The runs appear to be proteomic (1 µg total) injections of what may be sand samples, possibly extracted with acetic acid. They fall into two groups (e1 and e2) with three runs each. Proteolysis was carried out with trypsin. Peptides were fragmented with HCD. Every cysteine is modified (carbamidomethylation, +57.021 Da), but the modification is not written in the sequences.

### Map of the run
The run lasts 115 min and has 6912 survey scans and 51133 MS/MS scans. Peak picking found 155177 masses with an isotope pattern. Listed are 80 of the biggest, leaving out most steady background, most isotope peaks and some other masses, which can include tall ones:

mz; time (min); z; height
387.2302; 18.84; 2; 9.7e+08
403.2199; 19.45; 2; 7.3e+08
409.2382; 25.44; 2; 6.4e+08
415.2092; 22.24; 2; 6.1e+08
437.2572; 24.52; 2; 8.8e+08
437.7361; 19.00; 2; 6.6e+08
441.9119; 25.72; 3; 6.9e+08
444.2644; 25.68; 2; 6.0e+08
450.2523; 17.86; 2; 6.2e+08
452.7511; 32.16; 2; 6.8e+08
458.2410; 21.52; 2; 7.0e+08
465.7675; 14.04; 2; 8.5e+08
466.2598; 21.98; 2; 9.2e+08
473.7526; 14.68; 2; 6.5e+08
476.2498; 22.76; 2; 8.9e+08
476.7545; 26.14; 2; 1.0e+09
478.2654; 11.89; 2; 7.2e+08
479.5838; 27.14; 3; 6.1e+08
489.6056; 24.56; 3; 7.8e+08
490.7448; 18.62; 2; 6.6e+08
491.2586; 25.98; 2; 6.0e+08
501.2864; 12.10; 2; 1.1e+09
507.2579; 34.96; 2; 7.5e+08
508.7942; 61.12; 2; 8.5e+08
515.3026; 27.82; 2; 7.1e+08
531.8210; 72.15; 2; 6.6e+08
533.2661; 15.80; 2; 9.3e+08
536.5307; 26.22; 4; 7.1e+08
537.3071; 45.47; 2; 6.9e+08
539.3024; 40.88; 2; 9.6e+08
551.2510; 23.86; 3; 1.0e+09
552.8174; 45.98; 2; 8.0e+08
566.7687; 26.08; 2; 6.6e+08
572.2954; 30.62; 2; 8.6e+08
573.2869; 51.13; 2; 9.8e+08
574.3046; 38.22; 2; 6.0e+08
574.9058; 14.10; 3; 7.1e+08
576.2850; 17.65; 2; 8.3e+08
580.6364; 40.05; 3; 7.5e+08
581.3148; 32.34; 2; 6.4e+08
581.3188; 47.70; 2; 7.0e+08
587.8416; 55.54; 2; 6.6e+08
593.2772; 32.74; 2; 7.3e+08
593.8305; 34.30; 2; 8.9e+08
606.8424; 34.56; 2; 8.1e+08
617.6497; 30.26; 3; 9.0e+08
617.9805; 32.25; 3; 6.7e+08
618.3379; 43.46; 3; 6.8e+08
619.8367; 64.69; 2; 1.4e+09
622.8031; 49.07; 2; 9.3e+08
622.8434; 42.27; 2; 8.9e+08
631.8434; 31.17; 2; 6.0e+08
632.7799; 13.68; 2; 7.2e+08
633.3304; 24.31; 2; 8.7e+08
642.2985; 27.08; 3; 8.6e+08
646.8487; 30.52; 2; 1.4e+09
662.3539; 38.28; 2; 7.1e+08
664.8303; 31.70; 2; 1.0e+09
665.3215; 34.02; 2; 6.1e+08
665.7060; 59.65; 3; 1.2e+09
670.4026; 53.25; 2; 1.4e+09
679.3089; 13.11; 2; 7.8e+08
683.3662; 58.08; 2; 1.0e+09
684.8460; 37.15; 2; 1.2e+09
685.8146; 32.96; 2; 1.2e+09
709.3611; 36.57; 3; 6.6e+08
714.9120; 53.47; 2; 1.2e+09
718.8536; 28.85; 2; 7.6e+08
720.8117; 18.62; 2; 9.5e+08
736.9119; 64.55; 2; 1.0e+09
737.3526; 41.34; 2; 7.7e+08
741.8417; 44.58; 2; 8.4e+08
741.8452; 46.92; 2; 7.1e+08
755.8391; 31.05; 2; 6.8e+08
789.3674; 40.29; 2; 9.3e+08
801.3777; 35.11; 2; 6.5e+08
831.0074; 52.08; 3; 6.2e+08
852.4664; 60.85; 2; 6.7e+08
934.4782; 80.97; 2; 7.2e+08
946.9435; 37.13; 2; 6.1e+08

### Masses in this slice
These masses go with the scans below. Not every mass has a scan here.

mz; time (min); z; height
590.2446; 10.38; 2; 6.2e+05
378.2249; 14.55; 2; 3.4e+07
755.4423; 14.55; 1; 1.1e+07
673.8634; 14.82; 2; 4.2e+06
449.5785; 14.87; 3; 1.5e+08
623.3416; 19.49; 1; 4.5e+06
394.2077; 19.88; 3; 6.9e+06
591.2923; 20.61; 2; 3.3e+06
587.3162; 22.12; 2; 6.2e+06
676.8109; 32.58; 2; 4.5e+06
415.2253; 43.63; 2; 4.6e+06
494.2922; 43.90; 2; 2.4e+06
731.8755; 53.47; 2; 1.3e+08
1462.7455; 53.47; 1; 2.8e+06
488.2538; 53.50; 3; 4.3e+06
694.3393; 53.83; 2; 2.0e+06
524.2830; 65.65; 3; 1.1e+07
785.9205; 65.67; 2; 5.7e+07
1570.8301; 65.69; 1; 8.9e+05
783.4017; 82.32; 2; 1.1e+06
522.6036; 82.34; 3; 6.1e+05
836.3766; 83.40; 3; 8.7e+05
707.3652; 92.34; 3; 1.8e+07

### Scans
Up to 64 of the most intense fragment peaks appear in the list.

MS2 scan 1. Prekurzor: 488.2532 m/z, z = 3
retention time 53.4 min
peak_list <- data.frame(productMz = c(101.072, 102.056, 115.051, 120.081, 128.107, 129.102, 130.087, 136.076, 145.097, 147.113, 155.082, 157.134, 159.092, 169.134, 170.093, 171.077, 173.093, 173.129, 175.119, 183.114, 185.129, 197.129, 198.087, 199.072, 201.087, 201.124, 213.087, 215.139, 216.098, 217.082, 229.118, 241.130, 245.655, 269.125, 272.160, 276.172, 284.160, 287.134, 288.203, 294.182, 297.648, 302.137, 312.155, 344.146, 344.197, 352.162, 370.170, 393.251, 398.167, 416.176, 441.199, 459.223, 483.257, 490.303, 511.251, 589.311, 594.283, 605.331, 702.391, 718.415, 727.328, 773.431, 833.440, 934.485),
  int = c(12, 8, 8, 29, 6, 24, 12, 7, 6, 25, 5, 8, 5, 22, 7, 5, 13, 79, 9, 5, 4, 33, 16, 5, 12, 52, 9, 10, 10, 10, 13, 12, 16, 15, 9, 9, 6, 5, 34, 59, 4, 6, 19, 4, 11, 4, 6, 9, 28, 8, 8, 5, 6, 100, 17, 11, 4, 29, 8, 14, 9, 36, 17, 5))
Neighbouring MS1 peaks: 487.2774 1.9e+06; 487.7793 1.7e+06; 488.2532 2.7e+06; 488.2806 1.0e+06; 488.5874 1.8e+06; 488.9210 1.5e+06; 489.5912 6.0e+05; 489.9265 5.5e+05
Peak labels: {"147.11": "y1+ +K", "294.18": "y2+ +F", "393.25": "y3+ +V", "197.13": "y3++", "490.30": "y4+ +P", "245.66": "y4++", "605.33": "y5+ +D", "718.42": "y6+ +I", "833.44": "y7+ +D", "934.49": "y8+ +T", "115.05": "b2+ +GG", "216.10": "b3+ +T", "287.13": "b4+ +A", "416.18": "b5+ +E", "129.10": "y1-H2O+", "130.09": "y1-NH3+", "276.17": "y2-H2O+", "198.09": "b3-H2O+", "269.13": "b4-H2O+", "398.17": "b5-H2O+", "511.25": "b6-H2O+", "727.33": "b8-H2O+", "145.10": "int TA-CO", "155.08": "int TA-H2O", "173.09": "int TA", "199.07": "int TD-H2O", "201.09": "int AE", "201.12": "int DI-CO", "213.09": "int DP", "215.14": "int LT", "217.08": "int TD", "229.12": "int DI", "302.14": "int TAE", "312.16": "int DPV", "344.15": "int DID", "344.20": "int PVF", "441.20": "int DIDP", "459.22": "int DPVF", "102.06": "immonium E", "120.08": "immonium F"}
Sequences that fit:
  GGTAELTDIDPVFK (99%)

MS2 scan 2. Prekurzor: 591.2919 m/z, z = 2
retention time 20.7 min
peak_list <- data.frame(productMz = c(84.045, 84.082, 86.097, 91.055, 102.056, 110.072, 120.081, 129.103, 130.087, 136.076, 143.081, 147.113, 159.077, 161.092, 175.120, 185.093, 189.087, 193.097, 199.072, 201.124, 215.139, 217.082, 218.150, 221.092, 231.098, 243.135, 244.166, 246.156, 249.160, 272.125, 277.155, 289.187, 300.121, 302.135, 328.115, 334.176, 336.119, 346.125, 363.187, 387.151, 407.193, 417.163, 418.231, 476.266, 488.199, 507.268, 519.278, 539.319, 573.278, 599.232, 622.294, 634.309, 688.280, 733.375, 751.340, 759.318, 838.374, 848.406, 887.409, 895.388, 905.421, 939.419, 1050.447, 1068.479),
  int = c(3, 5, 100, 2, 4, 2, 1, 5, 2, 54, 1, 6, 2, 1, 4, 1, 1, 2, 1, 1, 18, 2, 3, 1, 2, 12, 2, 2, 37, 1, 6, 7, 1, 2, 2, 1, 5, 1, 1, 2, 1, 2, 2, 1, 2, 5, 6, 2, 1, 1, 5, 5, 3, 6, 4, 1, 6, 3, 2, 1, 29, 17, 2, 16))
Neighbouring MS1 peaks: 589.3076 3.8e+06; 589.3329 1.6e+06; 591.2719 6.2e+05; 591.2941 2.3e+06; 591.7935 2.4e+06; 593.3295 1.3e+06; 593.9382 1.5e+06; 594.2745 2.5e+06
Peak labels: {"147.11": "y1+ +K", "218.15": "y2+ +A", "289.19": "y3+ +A", "418.23": "y4+ +E", "519.28": "y5+ +T", "634.31": "y6+ +D", "733.38": "y7+ +V", "848.41": "y8+ +D", "905.42": "y9+ +G", "1068.48": "y10+ +Y", "277.16": "b2+ +IY", "334.18": "b3+ +G", "129.10": "y1-H2O+", "130.09": "y1-NH3+", "201.12": "y2-NH3+", "887.41": "y9-H2O+", "249.16": "a2+", "143.08": "int AA", "189.09": "int DT-CO", "193.10": "int YG-CO", "199.07": "int DT-H2O", "217.08": "int DT", "221.09": "int YG", "231.10": "int TE", "272.13": "int GDV", "302.14": "int TEA", "328.12": "int DTE-H2O", "336.12": "int YGD", "346.13": "int DTE", "387.15": "int GDVD", "417.16": "int DTEA", "84.05": "immonium E-H2O", "84.08": "immonium K-NH3", "86.10": "immonium L/I", "102.06": "immonium E", "136.08": "immonium Y"}
Sequences that fit:
  IYGDVDTEAAK (99%)

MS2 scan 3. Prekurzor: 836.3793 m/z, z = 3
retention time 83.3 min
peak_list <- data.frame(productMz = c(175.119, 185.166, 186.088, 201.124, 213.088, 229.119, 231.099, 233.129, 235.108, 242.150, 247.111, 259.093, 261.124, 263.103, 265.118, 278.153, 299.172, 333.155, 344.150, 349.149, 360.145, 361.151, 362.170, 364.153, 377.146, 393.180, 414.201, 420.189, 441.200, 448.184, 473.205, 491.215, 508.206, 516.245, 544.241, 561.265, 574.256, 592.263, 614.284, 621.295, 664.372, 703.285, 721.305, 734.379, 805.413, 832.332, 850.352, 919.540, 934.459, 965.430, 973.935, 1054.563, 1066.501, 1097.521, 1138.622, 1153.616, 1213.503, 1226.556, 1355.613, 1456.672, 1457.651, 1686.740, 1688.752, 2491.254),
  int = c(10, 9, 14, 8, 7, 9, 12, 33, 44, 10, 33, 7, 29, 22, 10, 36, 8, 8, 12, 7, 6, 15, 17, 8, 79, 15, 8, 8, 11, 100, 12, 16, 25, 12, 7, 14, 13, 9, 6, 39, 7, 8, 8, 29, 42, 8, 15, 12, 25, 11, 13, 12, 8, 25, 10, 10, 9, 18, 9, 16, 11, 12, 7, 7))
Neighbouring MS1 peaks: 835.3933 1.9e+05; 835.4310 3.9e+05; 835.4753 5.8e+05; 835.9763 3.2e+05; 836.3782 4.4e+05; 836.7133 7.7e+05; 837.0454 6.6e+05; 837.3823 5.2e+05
Peak labels: {"278.15": "y2+ +MK", "393.18": "y3+ +D", "508.21": "y4+ +D", "621.30": "y5+ +L", "734.38": "y6+ +L", "805.41": "y7+ +A", "934.46": "y8+ +E", "1097.52": "y9+ +Y", "1226.56": "y10+ +E", "1355.61": "y11+ +E", "1456.67": "y12+ +T", "1686.74": "y14+ +TE", "973.94": "y16++ +PY", "263.10": "b2+ +DF", "377.15": "b3+ +N", "448.18": "b4+ +A", "561.27": "b5+ +I", "261.12": "y2-NH3+", "965.43": "y16-NH3++", "544.24": "b5-NH3+", "235.11": "a2+", "349.15": "a3+", "420.19": "a4+", "186.09": "int NA", "201.12": "int LD-CO", "213.09": "int TE-H2O", "229.12": "int LD", "231.10": "int TE", "259.09": "int EE", "265.12": "int YT", "299.17": "int NAI", "333.16": "int FNA", "362.17": "int PYT", "364.15": "int YEA", "491.22": "int PYTE", "592.26": "int PYTET", "721.31": "int PYTETE"}
Sequences that fit:
  DFNAIPYTETEEYEALLDDMK (99%)

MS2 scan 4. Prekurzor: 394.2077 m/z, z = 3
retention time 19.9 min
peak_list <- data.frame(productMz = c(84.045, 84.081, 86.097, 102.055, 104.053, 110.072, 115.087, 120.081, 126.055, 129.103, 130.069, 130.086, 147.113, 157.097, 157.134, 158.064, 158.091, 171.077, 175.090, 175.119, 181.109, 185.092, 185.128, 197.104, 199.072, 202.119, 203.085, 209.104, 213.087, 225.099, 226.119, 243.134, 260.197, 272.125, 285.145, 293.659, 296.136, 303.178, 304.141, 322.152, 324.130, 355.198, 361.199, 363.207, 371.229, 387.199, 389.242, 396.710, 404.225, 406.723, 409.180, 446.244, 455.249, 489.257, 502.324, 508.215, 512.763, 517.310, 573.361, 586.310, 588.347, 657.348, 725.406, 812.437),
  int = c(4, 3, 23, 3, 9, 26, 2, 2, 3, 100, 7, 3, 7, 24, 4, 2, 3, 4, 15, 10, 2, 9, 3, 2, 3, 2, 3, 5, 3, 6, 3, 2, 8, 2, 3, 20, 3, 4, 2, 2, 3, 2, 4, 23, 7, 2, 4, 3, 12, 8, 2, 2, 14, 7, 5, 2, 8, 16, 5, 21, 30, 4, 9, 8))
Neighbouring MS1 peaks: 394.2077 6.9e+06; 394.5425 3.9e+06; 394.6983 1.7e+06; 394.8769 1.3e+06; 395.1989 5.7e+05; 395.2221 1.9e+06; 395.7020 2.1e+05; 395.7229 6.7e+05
Peak labels: {"175.12": "y1+ +R", "303.18": "y3+ +GA", "404.23": "y4+ +T", "517.31": "y5+ +I", "588.35": "y6+ +A", "725.41": "y7+ +H", "363.21": "y7++", "812.44": "y8+ +S", "406.72": "y8++", "455.25": "y9++ +P", "512.76": "y10++ +D", "157.10": "b2+ +GV", "272.13": "b3+ +D", "158.09": "y1-NH3+", "387.20": "y4-NH3+", "446.24": "y9-H2O++", "129.10": "a2+", "157.13": "int AI-CO", "181.11": "int HA-CO", "185.09": "int PS", "185.13": "int AI", "197.10": "int SH-CO", "209.10": "int HA", "213.09": "int DP", "225.10": "int SH", "296.14": "int SHA", "304.14": "int PSH-H2O", "322.15": "int PSH", "86.10": "immonium L/I", "110.07": "immonium H"}
Sequences that fit:
  GVDPSHAITGAR (99%)

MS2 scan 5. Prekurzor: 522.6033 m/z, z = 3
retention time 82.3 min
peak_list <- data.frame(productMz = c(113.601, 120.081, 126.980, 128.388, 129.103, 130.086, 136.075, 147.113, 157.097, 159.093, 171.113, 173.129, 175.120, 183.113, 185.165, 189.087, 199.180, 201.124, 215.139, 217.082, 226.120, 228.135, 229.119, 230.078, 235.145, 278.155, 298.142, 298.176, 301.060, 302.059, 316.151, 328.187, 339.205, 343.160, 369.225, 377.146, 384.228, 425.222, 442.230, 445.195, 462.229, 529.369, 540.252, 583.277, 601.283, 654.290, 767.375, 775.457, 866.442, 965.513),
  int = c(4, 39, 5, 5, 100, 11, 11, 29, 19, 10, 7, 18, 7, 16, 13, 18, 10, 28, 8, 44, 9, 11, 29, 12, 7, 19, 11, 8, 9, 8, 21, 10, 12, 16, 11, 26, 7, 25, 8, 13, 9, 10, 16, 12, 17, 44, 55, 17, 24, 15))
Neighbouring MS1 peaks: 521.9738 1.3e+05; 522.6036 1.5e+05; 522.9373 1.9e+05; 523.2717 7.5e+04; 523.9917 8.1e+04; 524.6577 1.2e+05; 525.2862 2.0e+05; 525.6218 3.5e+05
Peak labels: {"147.11": "y1+ +K", "278.16": "y2+ +M", "425.22": "y3+ +F", "540.25": "y4+ +D", "654.29": "y5+ +N", "767.38": "y6+ +I", "866.44": "y7+ +V", "965.51": "y8+ +V", "157.10": "b2+ +GV", "601.28": "b6+", "130.09": "y1-NH3+", "226.12": "b3-H2O+", "583.28": "b6-H2O+", "129.10": "a2+", "189.09": "int SE-CO", "201.12": "int EV-CO", "217.08": "int SE", "228.14": "int IN", "229.12": "int EV", "230.08": "int ND", "298.14": "int VSE-H2O", "316.15": "int VSE", "328.19": "int VEV", "343.16": "int IND", "377.15": "int NDF", "442.23": "int VIND", "445.20": "int SEVE", "120.08": "immonium F"}
Sequences that fit:
  GVSEVEVVINDFMK (99%)

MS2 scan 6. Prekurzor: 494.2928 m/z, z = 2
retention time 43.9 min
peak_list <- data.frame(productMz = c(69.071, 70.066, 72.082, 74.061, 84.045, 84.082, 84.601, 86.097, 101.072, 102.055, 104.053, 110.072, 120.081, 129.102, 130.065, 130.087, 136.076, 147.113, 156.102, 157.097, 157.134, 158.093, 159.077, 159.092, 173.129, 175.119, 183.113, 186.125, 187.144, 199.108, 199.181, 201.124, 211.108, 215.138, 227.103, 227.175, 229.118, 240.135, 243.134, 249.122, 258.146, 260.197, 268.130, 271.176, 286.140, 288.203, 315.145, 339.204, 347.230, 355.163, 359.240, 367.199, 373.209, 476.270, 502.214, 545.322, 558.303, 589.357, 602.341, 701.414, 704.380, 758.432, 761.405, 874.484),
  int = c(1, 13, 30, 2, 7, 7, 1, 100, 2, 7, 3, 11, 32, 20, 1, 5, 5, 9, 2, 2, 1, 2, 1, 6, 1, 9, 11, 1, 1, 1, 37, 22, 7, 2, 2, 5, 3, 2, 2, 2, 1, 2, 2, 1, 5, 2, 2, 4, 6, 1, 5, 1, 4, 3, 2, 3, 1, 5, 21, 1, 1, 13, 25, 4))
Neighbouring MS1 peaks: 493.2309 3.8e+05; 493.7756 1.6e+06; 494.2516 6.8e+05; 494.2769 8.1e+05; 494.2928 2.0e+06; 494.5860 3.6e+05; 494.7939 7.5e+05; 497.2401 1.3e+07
Peak labels: {"147.11": "y1+ +K", "260.20": "y2+ +L", "347.23": "y3+ +S", "476.27": "y4+ +E", "589.36": "y5+ +L", "704.38": "y6+ +D", "761.41": "y7+ +G", "874.48": "y8+ +I", "227.18": "b2+ +LI", "129.10": "y1-H2O+", "130.09": "y1-NH3+", "199.18": "a2+", "173.13": "int SL-CO", "183.11": "int SL-H2O", "201.12": "int SL", "215.14": "int LE-CO", "243.13": "int LE", "84.05": "immonium E-H2O", "84.08": "immonium K-NH3", "86.10": "immonium L/I", "102.06": "immonium E"}
Sequences that fit:
  LIGDLESLK (99%)
Probably mixed in: EVGVGWAIR (2+, m/z 493.78): y1+ 175.12, b2+ 229.12, b3+ 286.14, y2+ 288.20, y3+ 359.24, y4+ 545.32, y5+ 602.34, y6+ 701.41, y7+ 758.43

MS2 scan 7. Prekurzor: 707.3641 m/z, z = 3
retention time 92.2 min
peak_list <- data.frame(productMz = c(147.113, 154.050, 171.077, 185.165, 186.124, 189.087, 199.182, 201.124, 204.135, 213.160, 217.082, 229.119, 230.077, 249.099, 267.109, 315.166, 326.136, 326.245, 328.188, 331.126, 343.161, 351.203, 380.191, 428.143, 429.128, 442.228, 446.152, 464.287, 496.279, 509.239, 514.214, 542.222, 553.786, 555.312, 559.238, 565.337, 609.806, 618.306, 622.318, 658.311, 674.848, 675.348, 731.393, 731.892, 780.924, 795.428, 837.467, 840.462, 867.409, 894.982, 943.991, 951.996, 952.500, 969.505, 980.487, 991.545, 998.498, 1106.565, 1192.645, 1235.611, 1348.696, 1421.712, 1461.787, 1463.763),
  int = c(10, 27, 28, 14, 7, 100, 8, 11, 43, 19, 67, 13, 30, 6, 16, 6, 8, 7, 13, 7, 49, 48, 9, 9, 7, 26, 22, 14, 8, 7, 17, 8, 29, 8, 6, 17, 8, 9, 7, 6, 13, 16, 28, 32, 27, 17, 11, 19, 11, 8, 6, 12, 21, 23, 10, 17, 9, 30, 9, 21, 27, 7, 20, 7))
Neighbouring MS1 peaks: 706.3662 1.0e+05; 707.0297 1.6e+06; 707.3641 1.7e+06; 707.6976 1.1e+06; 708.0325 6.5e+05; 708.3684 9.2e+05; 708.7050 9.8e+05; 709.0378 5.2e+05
Peak labels: no assignments
Sequences that fit: not identified

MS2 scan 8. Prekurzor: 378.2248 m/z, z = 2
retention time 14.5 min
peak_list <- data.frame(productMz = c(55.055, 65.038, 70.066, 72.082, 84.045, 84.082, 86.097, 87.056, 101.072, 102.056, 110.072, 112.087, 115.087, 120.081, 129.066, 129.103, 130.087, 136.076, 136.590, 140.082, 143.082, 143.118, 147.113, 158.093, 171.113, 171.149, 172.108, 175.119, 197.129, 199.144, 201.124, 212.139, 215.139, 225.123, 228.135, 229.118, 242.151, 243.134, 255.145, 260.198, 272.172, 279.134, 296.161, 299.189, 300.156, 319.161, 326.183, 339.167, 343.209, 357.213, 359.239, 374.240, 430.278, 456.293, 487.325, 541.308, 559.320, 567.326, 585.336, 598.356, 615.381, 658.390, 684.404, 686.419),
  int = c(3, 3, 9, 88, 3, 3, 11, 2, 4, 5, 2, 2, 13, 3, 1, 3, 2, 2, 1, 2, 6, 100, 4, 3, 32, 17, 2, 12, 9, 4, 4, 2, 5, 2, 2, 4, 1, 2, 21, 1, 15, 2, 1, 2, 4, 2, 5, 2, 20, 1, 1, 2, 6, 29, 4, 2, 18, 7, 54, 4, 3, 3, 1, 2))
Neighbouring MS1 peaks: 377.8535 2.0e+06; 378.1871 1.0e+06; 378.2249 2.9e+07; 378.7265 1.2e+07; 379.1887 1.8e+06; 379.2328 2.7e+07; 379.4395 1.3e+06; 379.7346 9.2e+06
Peak labels: {"175.12": "y1+ +R", "272.17": "y2+ +P", "343.21": "y3+ +A", "456.29": "y4+ +I", "585.34": "y5+ +E", "684.40": "y6+ +V", "171.11": "b2+ +AV", "300.16": "b3+ +E", "158.09": "y1-NH3+", "255.15": "y2-NH3+", "326.18": "y3-NH3+", "567.33": "y5-H2O+", "143.12": "a2+", "201.12": "int VE-CO", "215.14": "int EI-CO", "225.12": "int EI-H2O", "229.12": "int VE", "243.13": "int EI", "70.07": "immonium P", "72.08": "immonium V", "84.05": "immonium E-H2O", "86.10": "immonium L/I", "102.06": "immonium E", "112.09": "immonium R-NH3"}
Sequences that fit:
  AVEIAPR (99%)

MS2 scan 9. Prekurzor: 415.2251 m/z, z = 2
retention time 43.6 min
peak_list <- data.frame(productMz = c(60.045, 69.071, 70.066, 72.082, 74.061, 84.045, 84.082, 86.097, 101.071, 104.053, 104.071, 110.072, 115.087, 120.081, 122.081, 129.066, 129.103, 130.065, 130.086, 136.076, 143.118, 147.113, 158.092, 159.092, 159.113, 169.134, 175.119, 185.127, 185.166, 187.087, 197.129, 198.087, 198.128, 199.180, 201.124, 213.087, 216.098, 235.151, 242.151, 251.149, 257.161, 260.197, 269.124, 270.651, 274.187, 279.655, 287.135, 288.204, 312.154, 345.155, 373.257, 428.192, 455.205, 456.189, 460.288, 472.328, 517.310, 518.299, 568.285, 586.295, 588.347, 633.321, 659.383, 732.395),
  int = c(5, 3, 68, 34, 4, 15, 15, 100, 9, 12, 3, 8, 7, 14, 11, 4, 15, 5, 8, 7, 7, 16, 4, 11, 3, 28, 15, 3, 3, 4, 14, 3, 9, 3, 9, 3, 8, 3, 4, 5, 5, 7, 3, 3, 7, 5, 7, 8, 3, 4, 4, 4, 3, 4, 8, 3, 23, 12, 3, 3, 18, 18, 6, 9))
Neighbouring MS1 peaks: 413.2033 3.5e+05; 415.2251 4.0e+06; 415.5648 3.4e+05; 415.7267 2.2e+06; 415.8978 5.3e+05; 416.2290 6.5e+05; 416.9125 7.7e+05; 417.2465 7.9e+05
Peak labels: {"175.12": "y1+ +R", "288.20": "y2+ +I", "518.30": "y4+ +TE", "633.32": "y5+ +D", "732.40": "y6+ +V", "197.13": "b2+ +PV", "312.15": "b3+ +D", "158.09": "y1-NH3+", "169.13": "a2+", "70.07": "immonium P", "72.08": "immonium V", "74.06": "immonium T", "84.05": "immonium E-H2O", "86.10": "immonium L/I"}
Sequences that fit:
  PVDTEIR (95%)

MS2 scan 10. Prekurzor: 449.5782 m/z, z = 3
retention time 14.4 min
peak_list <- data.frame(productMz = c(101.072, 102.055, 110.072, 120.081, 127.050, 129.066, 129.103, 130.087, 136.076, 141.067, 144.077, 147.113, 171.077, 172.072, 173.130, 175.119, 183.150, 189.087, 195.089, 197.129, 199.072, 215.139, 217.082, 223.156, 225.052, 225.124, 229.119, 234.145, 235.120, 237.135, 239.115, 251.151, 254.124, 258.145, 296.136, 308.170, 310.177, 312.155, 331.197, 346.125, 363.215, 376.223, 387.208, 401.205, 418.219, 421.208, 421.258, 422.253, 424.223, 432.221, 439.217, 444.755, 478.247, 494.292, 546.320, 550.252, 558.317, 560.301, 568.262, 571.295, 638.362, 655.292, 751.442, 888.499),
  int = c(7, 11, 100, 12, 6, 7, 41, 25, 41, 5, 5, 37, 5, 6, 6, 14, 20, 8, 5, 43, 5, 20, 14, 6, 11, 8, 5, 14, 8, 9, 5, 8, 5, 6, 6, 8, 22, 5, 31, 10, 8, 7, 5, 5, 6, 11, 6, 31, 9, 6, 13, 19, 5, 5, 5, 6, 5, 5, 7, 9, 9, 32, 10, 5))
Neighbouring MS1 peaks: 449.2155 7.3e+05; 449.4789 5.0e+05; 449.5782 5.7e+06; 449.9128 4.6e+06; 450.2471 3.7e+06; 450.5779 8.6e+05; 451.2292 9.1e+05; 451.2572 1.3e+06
Peak labels: {"147.11": "y1+ +K", "234.15": "y2+ +S", "331.20": "y3+ +P", "638.36": "y6+ +GIH", "751.44": "y7+ +I", "376.22": "y7++", "888.50": "y8+ +H", "444.76": "y8++", "494.29": "y9++ +V", "172.07": "b2+ +NG", "129.10": "y1-H2O+", "130.09": "y1-NH3+", "144.08": "a2+", "308.17": "int HIG", "421.26": "int HIGI", "110.07": "immonium H"}
Sequences that fit:
  NGSTVHIGIHPSK (99%)

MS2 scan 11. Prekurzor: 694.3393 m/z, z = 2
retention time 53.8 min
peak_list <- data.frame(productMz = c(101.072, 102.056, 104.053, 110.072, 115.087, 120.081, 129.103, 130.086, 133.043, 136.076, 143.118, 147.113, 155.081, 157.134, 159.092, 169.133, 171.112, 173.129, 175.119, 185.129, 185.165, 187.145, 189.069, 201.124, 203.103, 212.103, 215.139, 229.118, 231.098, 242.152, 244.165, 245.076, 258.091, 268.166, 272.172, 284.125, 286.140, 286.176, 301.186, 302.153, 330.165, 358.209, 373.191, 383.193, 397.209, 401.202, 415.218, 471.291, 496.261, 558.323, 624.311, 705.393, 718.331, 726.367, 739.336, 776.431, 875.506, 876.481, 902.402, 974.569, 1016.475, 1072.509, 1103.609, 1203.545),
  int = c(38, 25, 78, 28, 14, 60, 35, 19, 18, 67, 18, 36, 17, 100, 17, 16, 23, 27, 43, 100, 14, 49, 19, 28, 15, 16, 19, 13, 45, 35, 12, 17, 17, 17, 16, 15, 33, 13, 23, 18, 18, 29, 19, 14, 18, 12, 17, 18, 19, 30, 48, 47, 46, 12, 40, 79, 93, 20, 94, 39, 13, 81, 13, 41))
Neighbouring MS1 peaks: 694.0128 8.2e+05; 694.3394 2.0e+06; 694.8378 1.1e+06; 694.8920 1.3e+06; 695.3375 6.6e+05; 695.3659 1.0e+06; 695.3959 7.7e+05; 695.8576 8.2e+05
Peak labels: {"175.12": "y1+ +R", "624.31": "y5+", "739.34": "y6+ +D", "902.40": "y7+ +Y", "1072.51": "y9+ +GI", "1203.55": "y10+ +M", "185.13": "b2+ +AL", "373.19": "b4+ +MG", "157.13": "a2+", "302.15": "int LMG", "101.07": "immonium Q", "104.05": "immonium M", "120.08": "immonium F", "136.08": "immonium Y"}
Sequences that fit:
  ALMGIYDQFSSR (99%)
Probably mixed in: LATEVVAFSLGGPK (2+, m/z 694.89): y1+ 147.11, y2+ 244.17, b3+ 286.18, y3+ 301.19, y4+ 358.21, b4+ 415.22, y5+ 471.29, y6+ 558.32, y7+ 705.39, y8+ 776.43, y9+ 875.51, y10+ 974.57, y11+ 1103.61

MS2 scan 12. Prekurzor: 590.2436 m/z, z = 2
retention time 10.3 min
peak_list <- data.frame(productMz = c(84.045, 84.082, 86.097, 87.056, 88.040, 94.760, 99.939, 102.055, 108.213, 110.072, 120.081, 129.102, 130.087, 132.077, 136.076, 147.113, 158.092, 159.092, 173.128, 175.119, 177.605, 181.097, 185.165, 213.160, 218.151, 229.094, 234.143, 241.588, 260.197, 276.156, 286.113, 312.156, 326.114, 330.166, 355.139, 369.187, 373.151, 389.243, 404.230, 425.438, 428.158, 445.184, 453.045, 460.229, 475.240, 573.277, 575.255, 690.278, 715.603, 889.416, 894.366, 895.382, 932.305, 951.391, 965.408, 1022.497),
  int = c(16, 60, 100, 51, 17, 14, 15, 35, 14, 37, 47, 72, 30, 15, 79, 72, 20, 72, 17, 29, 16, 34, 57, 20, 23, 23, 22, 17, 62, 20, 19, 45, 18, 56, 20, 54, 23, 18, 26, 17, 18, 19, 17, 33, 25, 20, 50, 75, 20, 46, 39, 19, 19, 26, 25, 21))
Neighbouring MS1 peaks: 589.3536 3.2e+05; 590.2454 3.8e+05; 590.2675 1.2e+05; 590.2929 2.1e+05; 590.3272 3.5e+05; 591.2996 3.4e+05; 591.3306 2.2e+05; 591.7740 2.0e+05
Peak labels: {"175.12": "y1+ +R", "460.23": "y5+", "575.26": "y6+ +D", "690.28": "y7+ +D", "894.37": "y9+ +GF", "951.39": "y10+ +G", "229.09": "b3+ +GGN", "286.11": "b4+ +G", "158.09": "y1-NH3+", "326.11": "b5-NH3+", "87.06": "a2+", "88.04": "immonium D", "120.08": "immonium F"}
Sequences that fit:
  GGNGGFDDNGGGR (99%)

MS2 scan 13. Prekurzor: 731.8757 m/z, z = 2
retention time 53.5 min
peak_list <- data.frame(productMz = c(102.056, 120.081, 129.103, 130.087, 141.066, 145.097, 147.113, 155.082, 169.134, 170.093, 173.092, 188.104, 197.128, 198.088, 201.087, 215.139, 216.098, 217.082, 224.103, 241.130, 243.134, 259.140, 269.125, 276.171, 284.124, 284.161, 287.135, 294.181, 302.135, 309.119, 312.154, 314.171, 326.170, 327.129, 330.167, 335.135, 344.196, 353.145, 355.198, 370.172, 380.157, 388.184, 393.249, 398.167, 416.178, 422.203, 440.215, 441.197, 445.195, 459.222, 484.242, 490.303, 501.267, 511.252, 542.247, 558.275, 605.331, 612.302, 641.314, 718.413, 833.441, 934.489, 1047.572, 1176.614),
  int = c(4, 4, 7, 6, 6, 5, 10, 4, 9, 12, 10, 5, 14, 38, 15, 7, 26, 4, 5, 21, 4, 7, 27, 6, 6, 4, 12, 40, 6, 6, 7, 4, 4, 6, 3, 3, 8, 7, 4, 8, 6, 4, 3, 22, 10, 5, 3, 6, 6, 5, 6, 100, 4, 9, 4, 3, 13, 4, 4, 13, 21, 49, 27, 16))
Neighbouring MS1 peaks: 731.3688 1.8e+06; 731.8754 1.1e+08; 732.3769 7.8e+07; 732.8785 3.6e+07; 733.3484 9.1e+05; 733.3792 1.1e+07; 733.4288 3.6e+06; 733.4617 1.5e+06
Same neutral mass as scan 1, in a different charge state and at about the same time. Shared peaks include scan 1's y1+, y2+, y3+, y4+, y5+, y6+, y7+ and y8+.
Peak labels: {"147.11": "y1+ +K", "294.18": "y2+ +F", "393.25": "y3+ +V", "490.30": "y4+ +P", "605.33": "y5+ +D", "718.41": "y6+ +I", "833.44": "y7+ +D", "934.49": "y8+ +T", "1047.57": "y9+ +L", "1176.61": "y10+ +E", "216.10": "b3+ +GGT", "287.14": "b4+ +A", "416.18": "b5+ +E", "129.10": "y1-H2O+", "130.09": "y1-NH3+", "276.17": "y2-H2O+", "198.09": "b3-H2O+", "269.13": "b4-H2O+", "398.17": "b5-H2O+", "511.25": "b6-H2O+", "612.30": "b7-H2O+", "188.10": "a3+", "259.14": "a4+", "388.18": "a5+", "145.10": "int TA-CO", "155.08": "int TA-H2O", "169.13": "int PV-CO", "173.09": "int TA", "197.13": "int PV", "201.09": "int AE", "215.14": "int LT", "217.08": "int TD", "243.13": "int EL", "284.12": "int TAE-H2O", "302.14": "int TAE", "312.15": "int DPV", "314.17": "int AEL", "326.17": "int IDP", "330.17": "int LTD", "344.20": "int PVF", "441.20": "int DIDP", "445.20": "int TDID", "459.22": "int DPVF", "102.06": "immonium E", "120.08": "immonium F"}
Sequences that fit:
  GGTAELTDIDPVFK (99%)

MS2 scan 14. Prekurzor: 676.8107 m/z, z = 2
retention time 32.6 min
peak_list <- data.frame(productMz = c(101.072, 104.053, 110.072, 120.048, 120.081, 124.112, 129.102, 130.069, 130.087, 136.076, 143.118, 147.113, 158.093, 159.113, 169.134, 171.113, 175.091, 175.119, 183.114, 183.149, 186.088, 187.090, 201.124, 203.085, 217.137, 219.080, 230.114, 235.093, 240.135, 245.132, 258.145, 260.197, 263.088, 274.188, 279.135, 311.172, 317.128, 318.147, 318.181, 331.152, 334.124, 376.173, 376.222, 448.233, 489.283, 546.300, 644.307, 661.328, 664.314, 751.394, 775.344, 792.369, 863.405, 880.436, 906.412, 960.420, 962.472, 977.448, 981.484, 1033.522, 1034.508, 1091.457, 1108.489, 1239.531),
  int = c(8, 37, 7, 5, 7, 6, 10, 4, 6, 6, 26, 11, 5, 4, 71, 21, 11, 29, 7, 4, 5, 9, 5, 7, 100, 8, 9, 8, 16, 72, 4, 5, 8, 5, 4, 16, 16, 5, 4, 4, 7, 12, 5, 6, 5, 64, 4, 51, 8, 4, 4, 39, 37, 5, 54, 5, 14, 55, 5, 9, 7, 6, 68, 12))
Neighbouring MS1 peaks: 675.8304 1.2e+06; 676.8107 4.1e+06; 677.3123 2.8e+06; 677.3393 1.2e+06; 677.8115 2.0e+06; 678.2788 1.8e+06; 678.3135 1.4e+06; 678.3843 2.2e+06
Peak labels: {"175.12": "y1+ +R", "274.19": "y2+ +V", "489.28": "y4+ +SQ", "546.30": "y5+ +G", "661.33": "y6+ +D", "792.37": "y7+ +M", "906.41": "y8+ +N", "977.45": "y9+ +A", "1108.49": "y10+ +M", "1239.53": "y11+ +M", "245.13": "b2+ +IM", "376.17": "b3+ +M", "158.09": "y1-NH3+", "644.31": "y6-NH3+", "775.34": "y7-NH3+", "960.42": "y9-NH3+", "1091.46": "y10-NH3+", "217.14": "a2+", "175.09": "int MA-CO", "186.09": "int AN", "203.09": "int MA", "235.09": "int MM-CO", "263.09": "int MM", "317.13": "int MAN", "334.12": "int MMA", "101.07": "immonium Q", "104.05": "immonium M"}
Sequences that fit:
  IMMANMDGSQVR (99%)

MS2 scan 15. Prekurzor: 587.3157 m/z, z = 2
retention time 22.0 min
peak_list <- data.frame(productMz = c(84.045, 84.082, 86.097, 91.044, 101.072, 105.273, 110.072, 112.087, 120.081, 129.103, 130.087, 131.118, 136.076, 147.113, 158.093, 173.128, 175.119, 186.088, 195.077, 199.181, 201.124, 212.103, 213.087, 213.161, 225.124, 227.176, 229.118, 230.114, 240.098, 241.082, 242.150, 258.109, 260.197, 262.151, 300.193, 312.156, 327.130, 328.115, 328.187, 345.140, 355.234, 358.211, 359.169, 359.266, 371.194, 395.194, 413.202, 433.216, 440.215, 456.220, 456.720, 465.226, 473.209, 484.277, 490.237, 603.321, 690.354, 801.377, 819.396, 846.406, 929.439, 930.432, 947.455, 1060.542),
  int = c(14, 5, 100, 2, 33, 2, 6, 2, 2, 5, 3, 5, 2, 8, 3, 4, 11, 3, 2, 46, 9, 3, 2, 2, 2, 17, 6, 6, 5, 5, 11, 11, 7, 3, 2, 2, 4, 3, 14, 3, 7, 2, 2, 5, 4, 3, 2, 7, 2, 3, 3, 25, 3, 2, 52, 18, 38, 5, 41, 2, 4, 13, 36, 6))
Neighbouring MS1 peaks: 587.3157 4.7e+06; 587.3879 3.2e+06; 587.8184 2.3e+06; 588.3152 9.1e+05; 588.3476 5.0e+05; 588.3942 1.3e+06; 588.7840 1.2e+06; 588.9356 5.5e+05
Peak labels: {"175.12": "y1+ +R", "262.15": "y2+ +S", "433.22": "y4+ +GN", "490.24": "y5+ +G", "603.32": "y6+ +L", "690.35": "y7+ +S", "819.40": "y8+ +E", "947.46": "y9+ +Q", "1060.54": "y10+ +L", "227.18": "b2+ +IL", "355.23": "b3+ +Q", "484.28": "b4+ +E", "158.09": "y1-NH3+", "359.17": "y3-NH3+", "473.21": "y5-NH3+", "929.44": "y9-H2O+", "930.43": "y9-NH3+", "465.23": "y9-H2O++", "199.18": "a2+", "173.13": "int SL-CO", "201.12": "int SL", "230.11": "int QE-CO", "240.10": "int QE-H2O", "242.15": "int LQ", "258.11": "int QE", "327.13": "int QES-H2O", "345.14": "int QES", "371.19": "int LQE", "84.05": "immonium E-H2O", "86.10": "immonium L/I", "101.07": "immonium Q", "112.09": "immonium R-NH3"}
Sequences that fit:
  ILQESLGGNSR (99%)

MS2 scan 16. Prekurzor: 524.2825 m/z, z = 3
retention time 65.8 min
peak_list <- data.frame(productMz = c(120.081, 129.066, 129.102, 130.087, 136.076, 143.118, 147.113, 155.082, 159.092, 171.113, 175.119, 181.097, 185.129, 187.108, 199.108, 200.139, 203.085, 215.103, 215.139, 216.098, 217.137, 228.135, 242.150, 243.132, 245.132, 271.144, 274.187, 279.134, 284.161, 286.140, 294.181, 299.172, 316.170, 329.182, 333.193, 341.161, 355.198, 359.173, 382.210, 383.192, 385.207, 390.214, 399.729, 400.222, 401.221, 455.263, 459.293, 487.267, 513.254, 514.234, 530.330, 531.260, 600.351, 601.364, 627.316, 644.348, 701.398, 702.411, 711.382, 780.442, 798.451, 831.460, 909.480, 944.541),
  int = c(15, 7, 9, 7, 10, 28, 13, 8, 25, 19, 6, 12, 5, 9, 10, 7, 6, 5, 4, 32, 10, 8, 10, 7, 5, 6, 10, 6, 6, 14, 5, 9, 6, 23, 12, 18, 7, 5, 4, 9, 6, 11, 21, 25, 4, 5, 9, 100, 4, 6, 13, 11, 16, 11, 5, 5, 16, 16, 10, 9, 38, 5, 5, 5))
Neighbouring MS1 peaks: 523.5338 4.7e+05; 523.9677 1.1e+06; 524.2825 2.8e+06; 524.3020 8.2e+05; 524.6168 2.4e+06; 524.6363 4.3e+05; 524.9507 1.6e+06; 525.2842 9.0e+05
Peak labels: {"147.11": "y1+ +K", "333.19": "y2+ +W", "390.21": "y3+ +G", "487.27": "y4+ +P", "600.35": "y5+ +L", "701.40": "y6+ +T", "798.45": "y7+ +P", "399.73": "y7++", "216.10": "b2+ +TN", "329.18": "b3+ +L", "400.22": "b4+ +A", "531.26": "b5+ +M", "644.35": "b6+ +L", "129.10": "y1-H2O+", "130.09": "y1-NH3+", "780.44": "y7-H2O+", "909.48": "y8-H2O+", "382.21": "b4-H2O+", "383.19": "b4-NH3+", "513.25": "b5-H2O+", "514.23": "b5-NH3+", "627.32": "b6-NH3+", "155.08": "int PG", "181.10": "int PT-H2O", "185.13": "int LA", "199.11": "int PT", "200.14": "int NL-CO", "203.09": "int AM", "215.14": "int TL", "217.14": "int ML-CO", "228.14": "int NL", "243.13": "int LE", "245.13": "int ML", "299.17": "int NLA", "316.17": "int LAM", "341.16": "int PGW", "159.09": "immonium W"}
Sequences that fit:
  TNLAMLEPTLPGWK (99%)
Probably mixed in: GLDVIQLETAAGAAIK (3+, m/z 523.97): b2+ 171.11, b3+ 286.14, b4+ 385.21, y5+ 459.29, y6+ 530.33, y7+ 601.36, y8+ 702.41, y9+ 831.46, y10+ 944.54

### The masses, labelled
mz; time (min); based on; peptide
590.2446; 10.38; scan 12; GGNGGFDDNGGGR
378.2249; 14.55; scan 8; AVEIAPR
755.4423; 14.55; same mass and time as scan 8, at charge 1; AVEIAPR
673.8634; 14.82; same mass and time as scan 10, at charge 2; NGSTVHIGIHPSK
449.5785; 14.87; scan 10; NGSTVHIGIHPSK
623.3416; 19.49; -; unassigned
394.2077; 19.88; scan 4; GVDPSHAITGAR
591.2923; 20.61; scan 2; IYGDVDTEAAK
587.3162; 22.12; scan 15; ILQESLGGNSR
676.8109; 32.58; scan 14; IMMANMDGSQVR
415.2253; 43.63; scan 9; PVDTEIR
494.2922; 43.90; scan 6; LIGDLESLK
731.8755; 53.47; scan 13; GGTAELTDIDPVFK
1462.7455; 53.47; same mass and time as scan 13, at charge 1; GGTAELTDIDPVFK
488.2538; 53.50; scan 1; GGTAELTDIDPVFK
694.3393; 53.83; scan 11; ALMGIYDQFSSR
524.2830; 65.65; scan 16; TNLAMLEPTLPGWK
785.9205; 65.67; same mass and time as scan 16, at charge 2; TNLAMLEPTLPGWK
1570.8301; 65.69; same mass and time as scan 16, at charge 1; TNLAMLEPTLPGWK
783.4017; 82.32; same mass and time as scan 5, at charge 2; GVSEVEVVINDFMK
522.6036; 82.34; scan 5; GVSEVEVVINDFMK
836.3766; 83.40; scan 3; DFNAIPYTETEEYEALLDDMK
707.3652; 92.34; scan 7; unassigned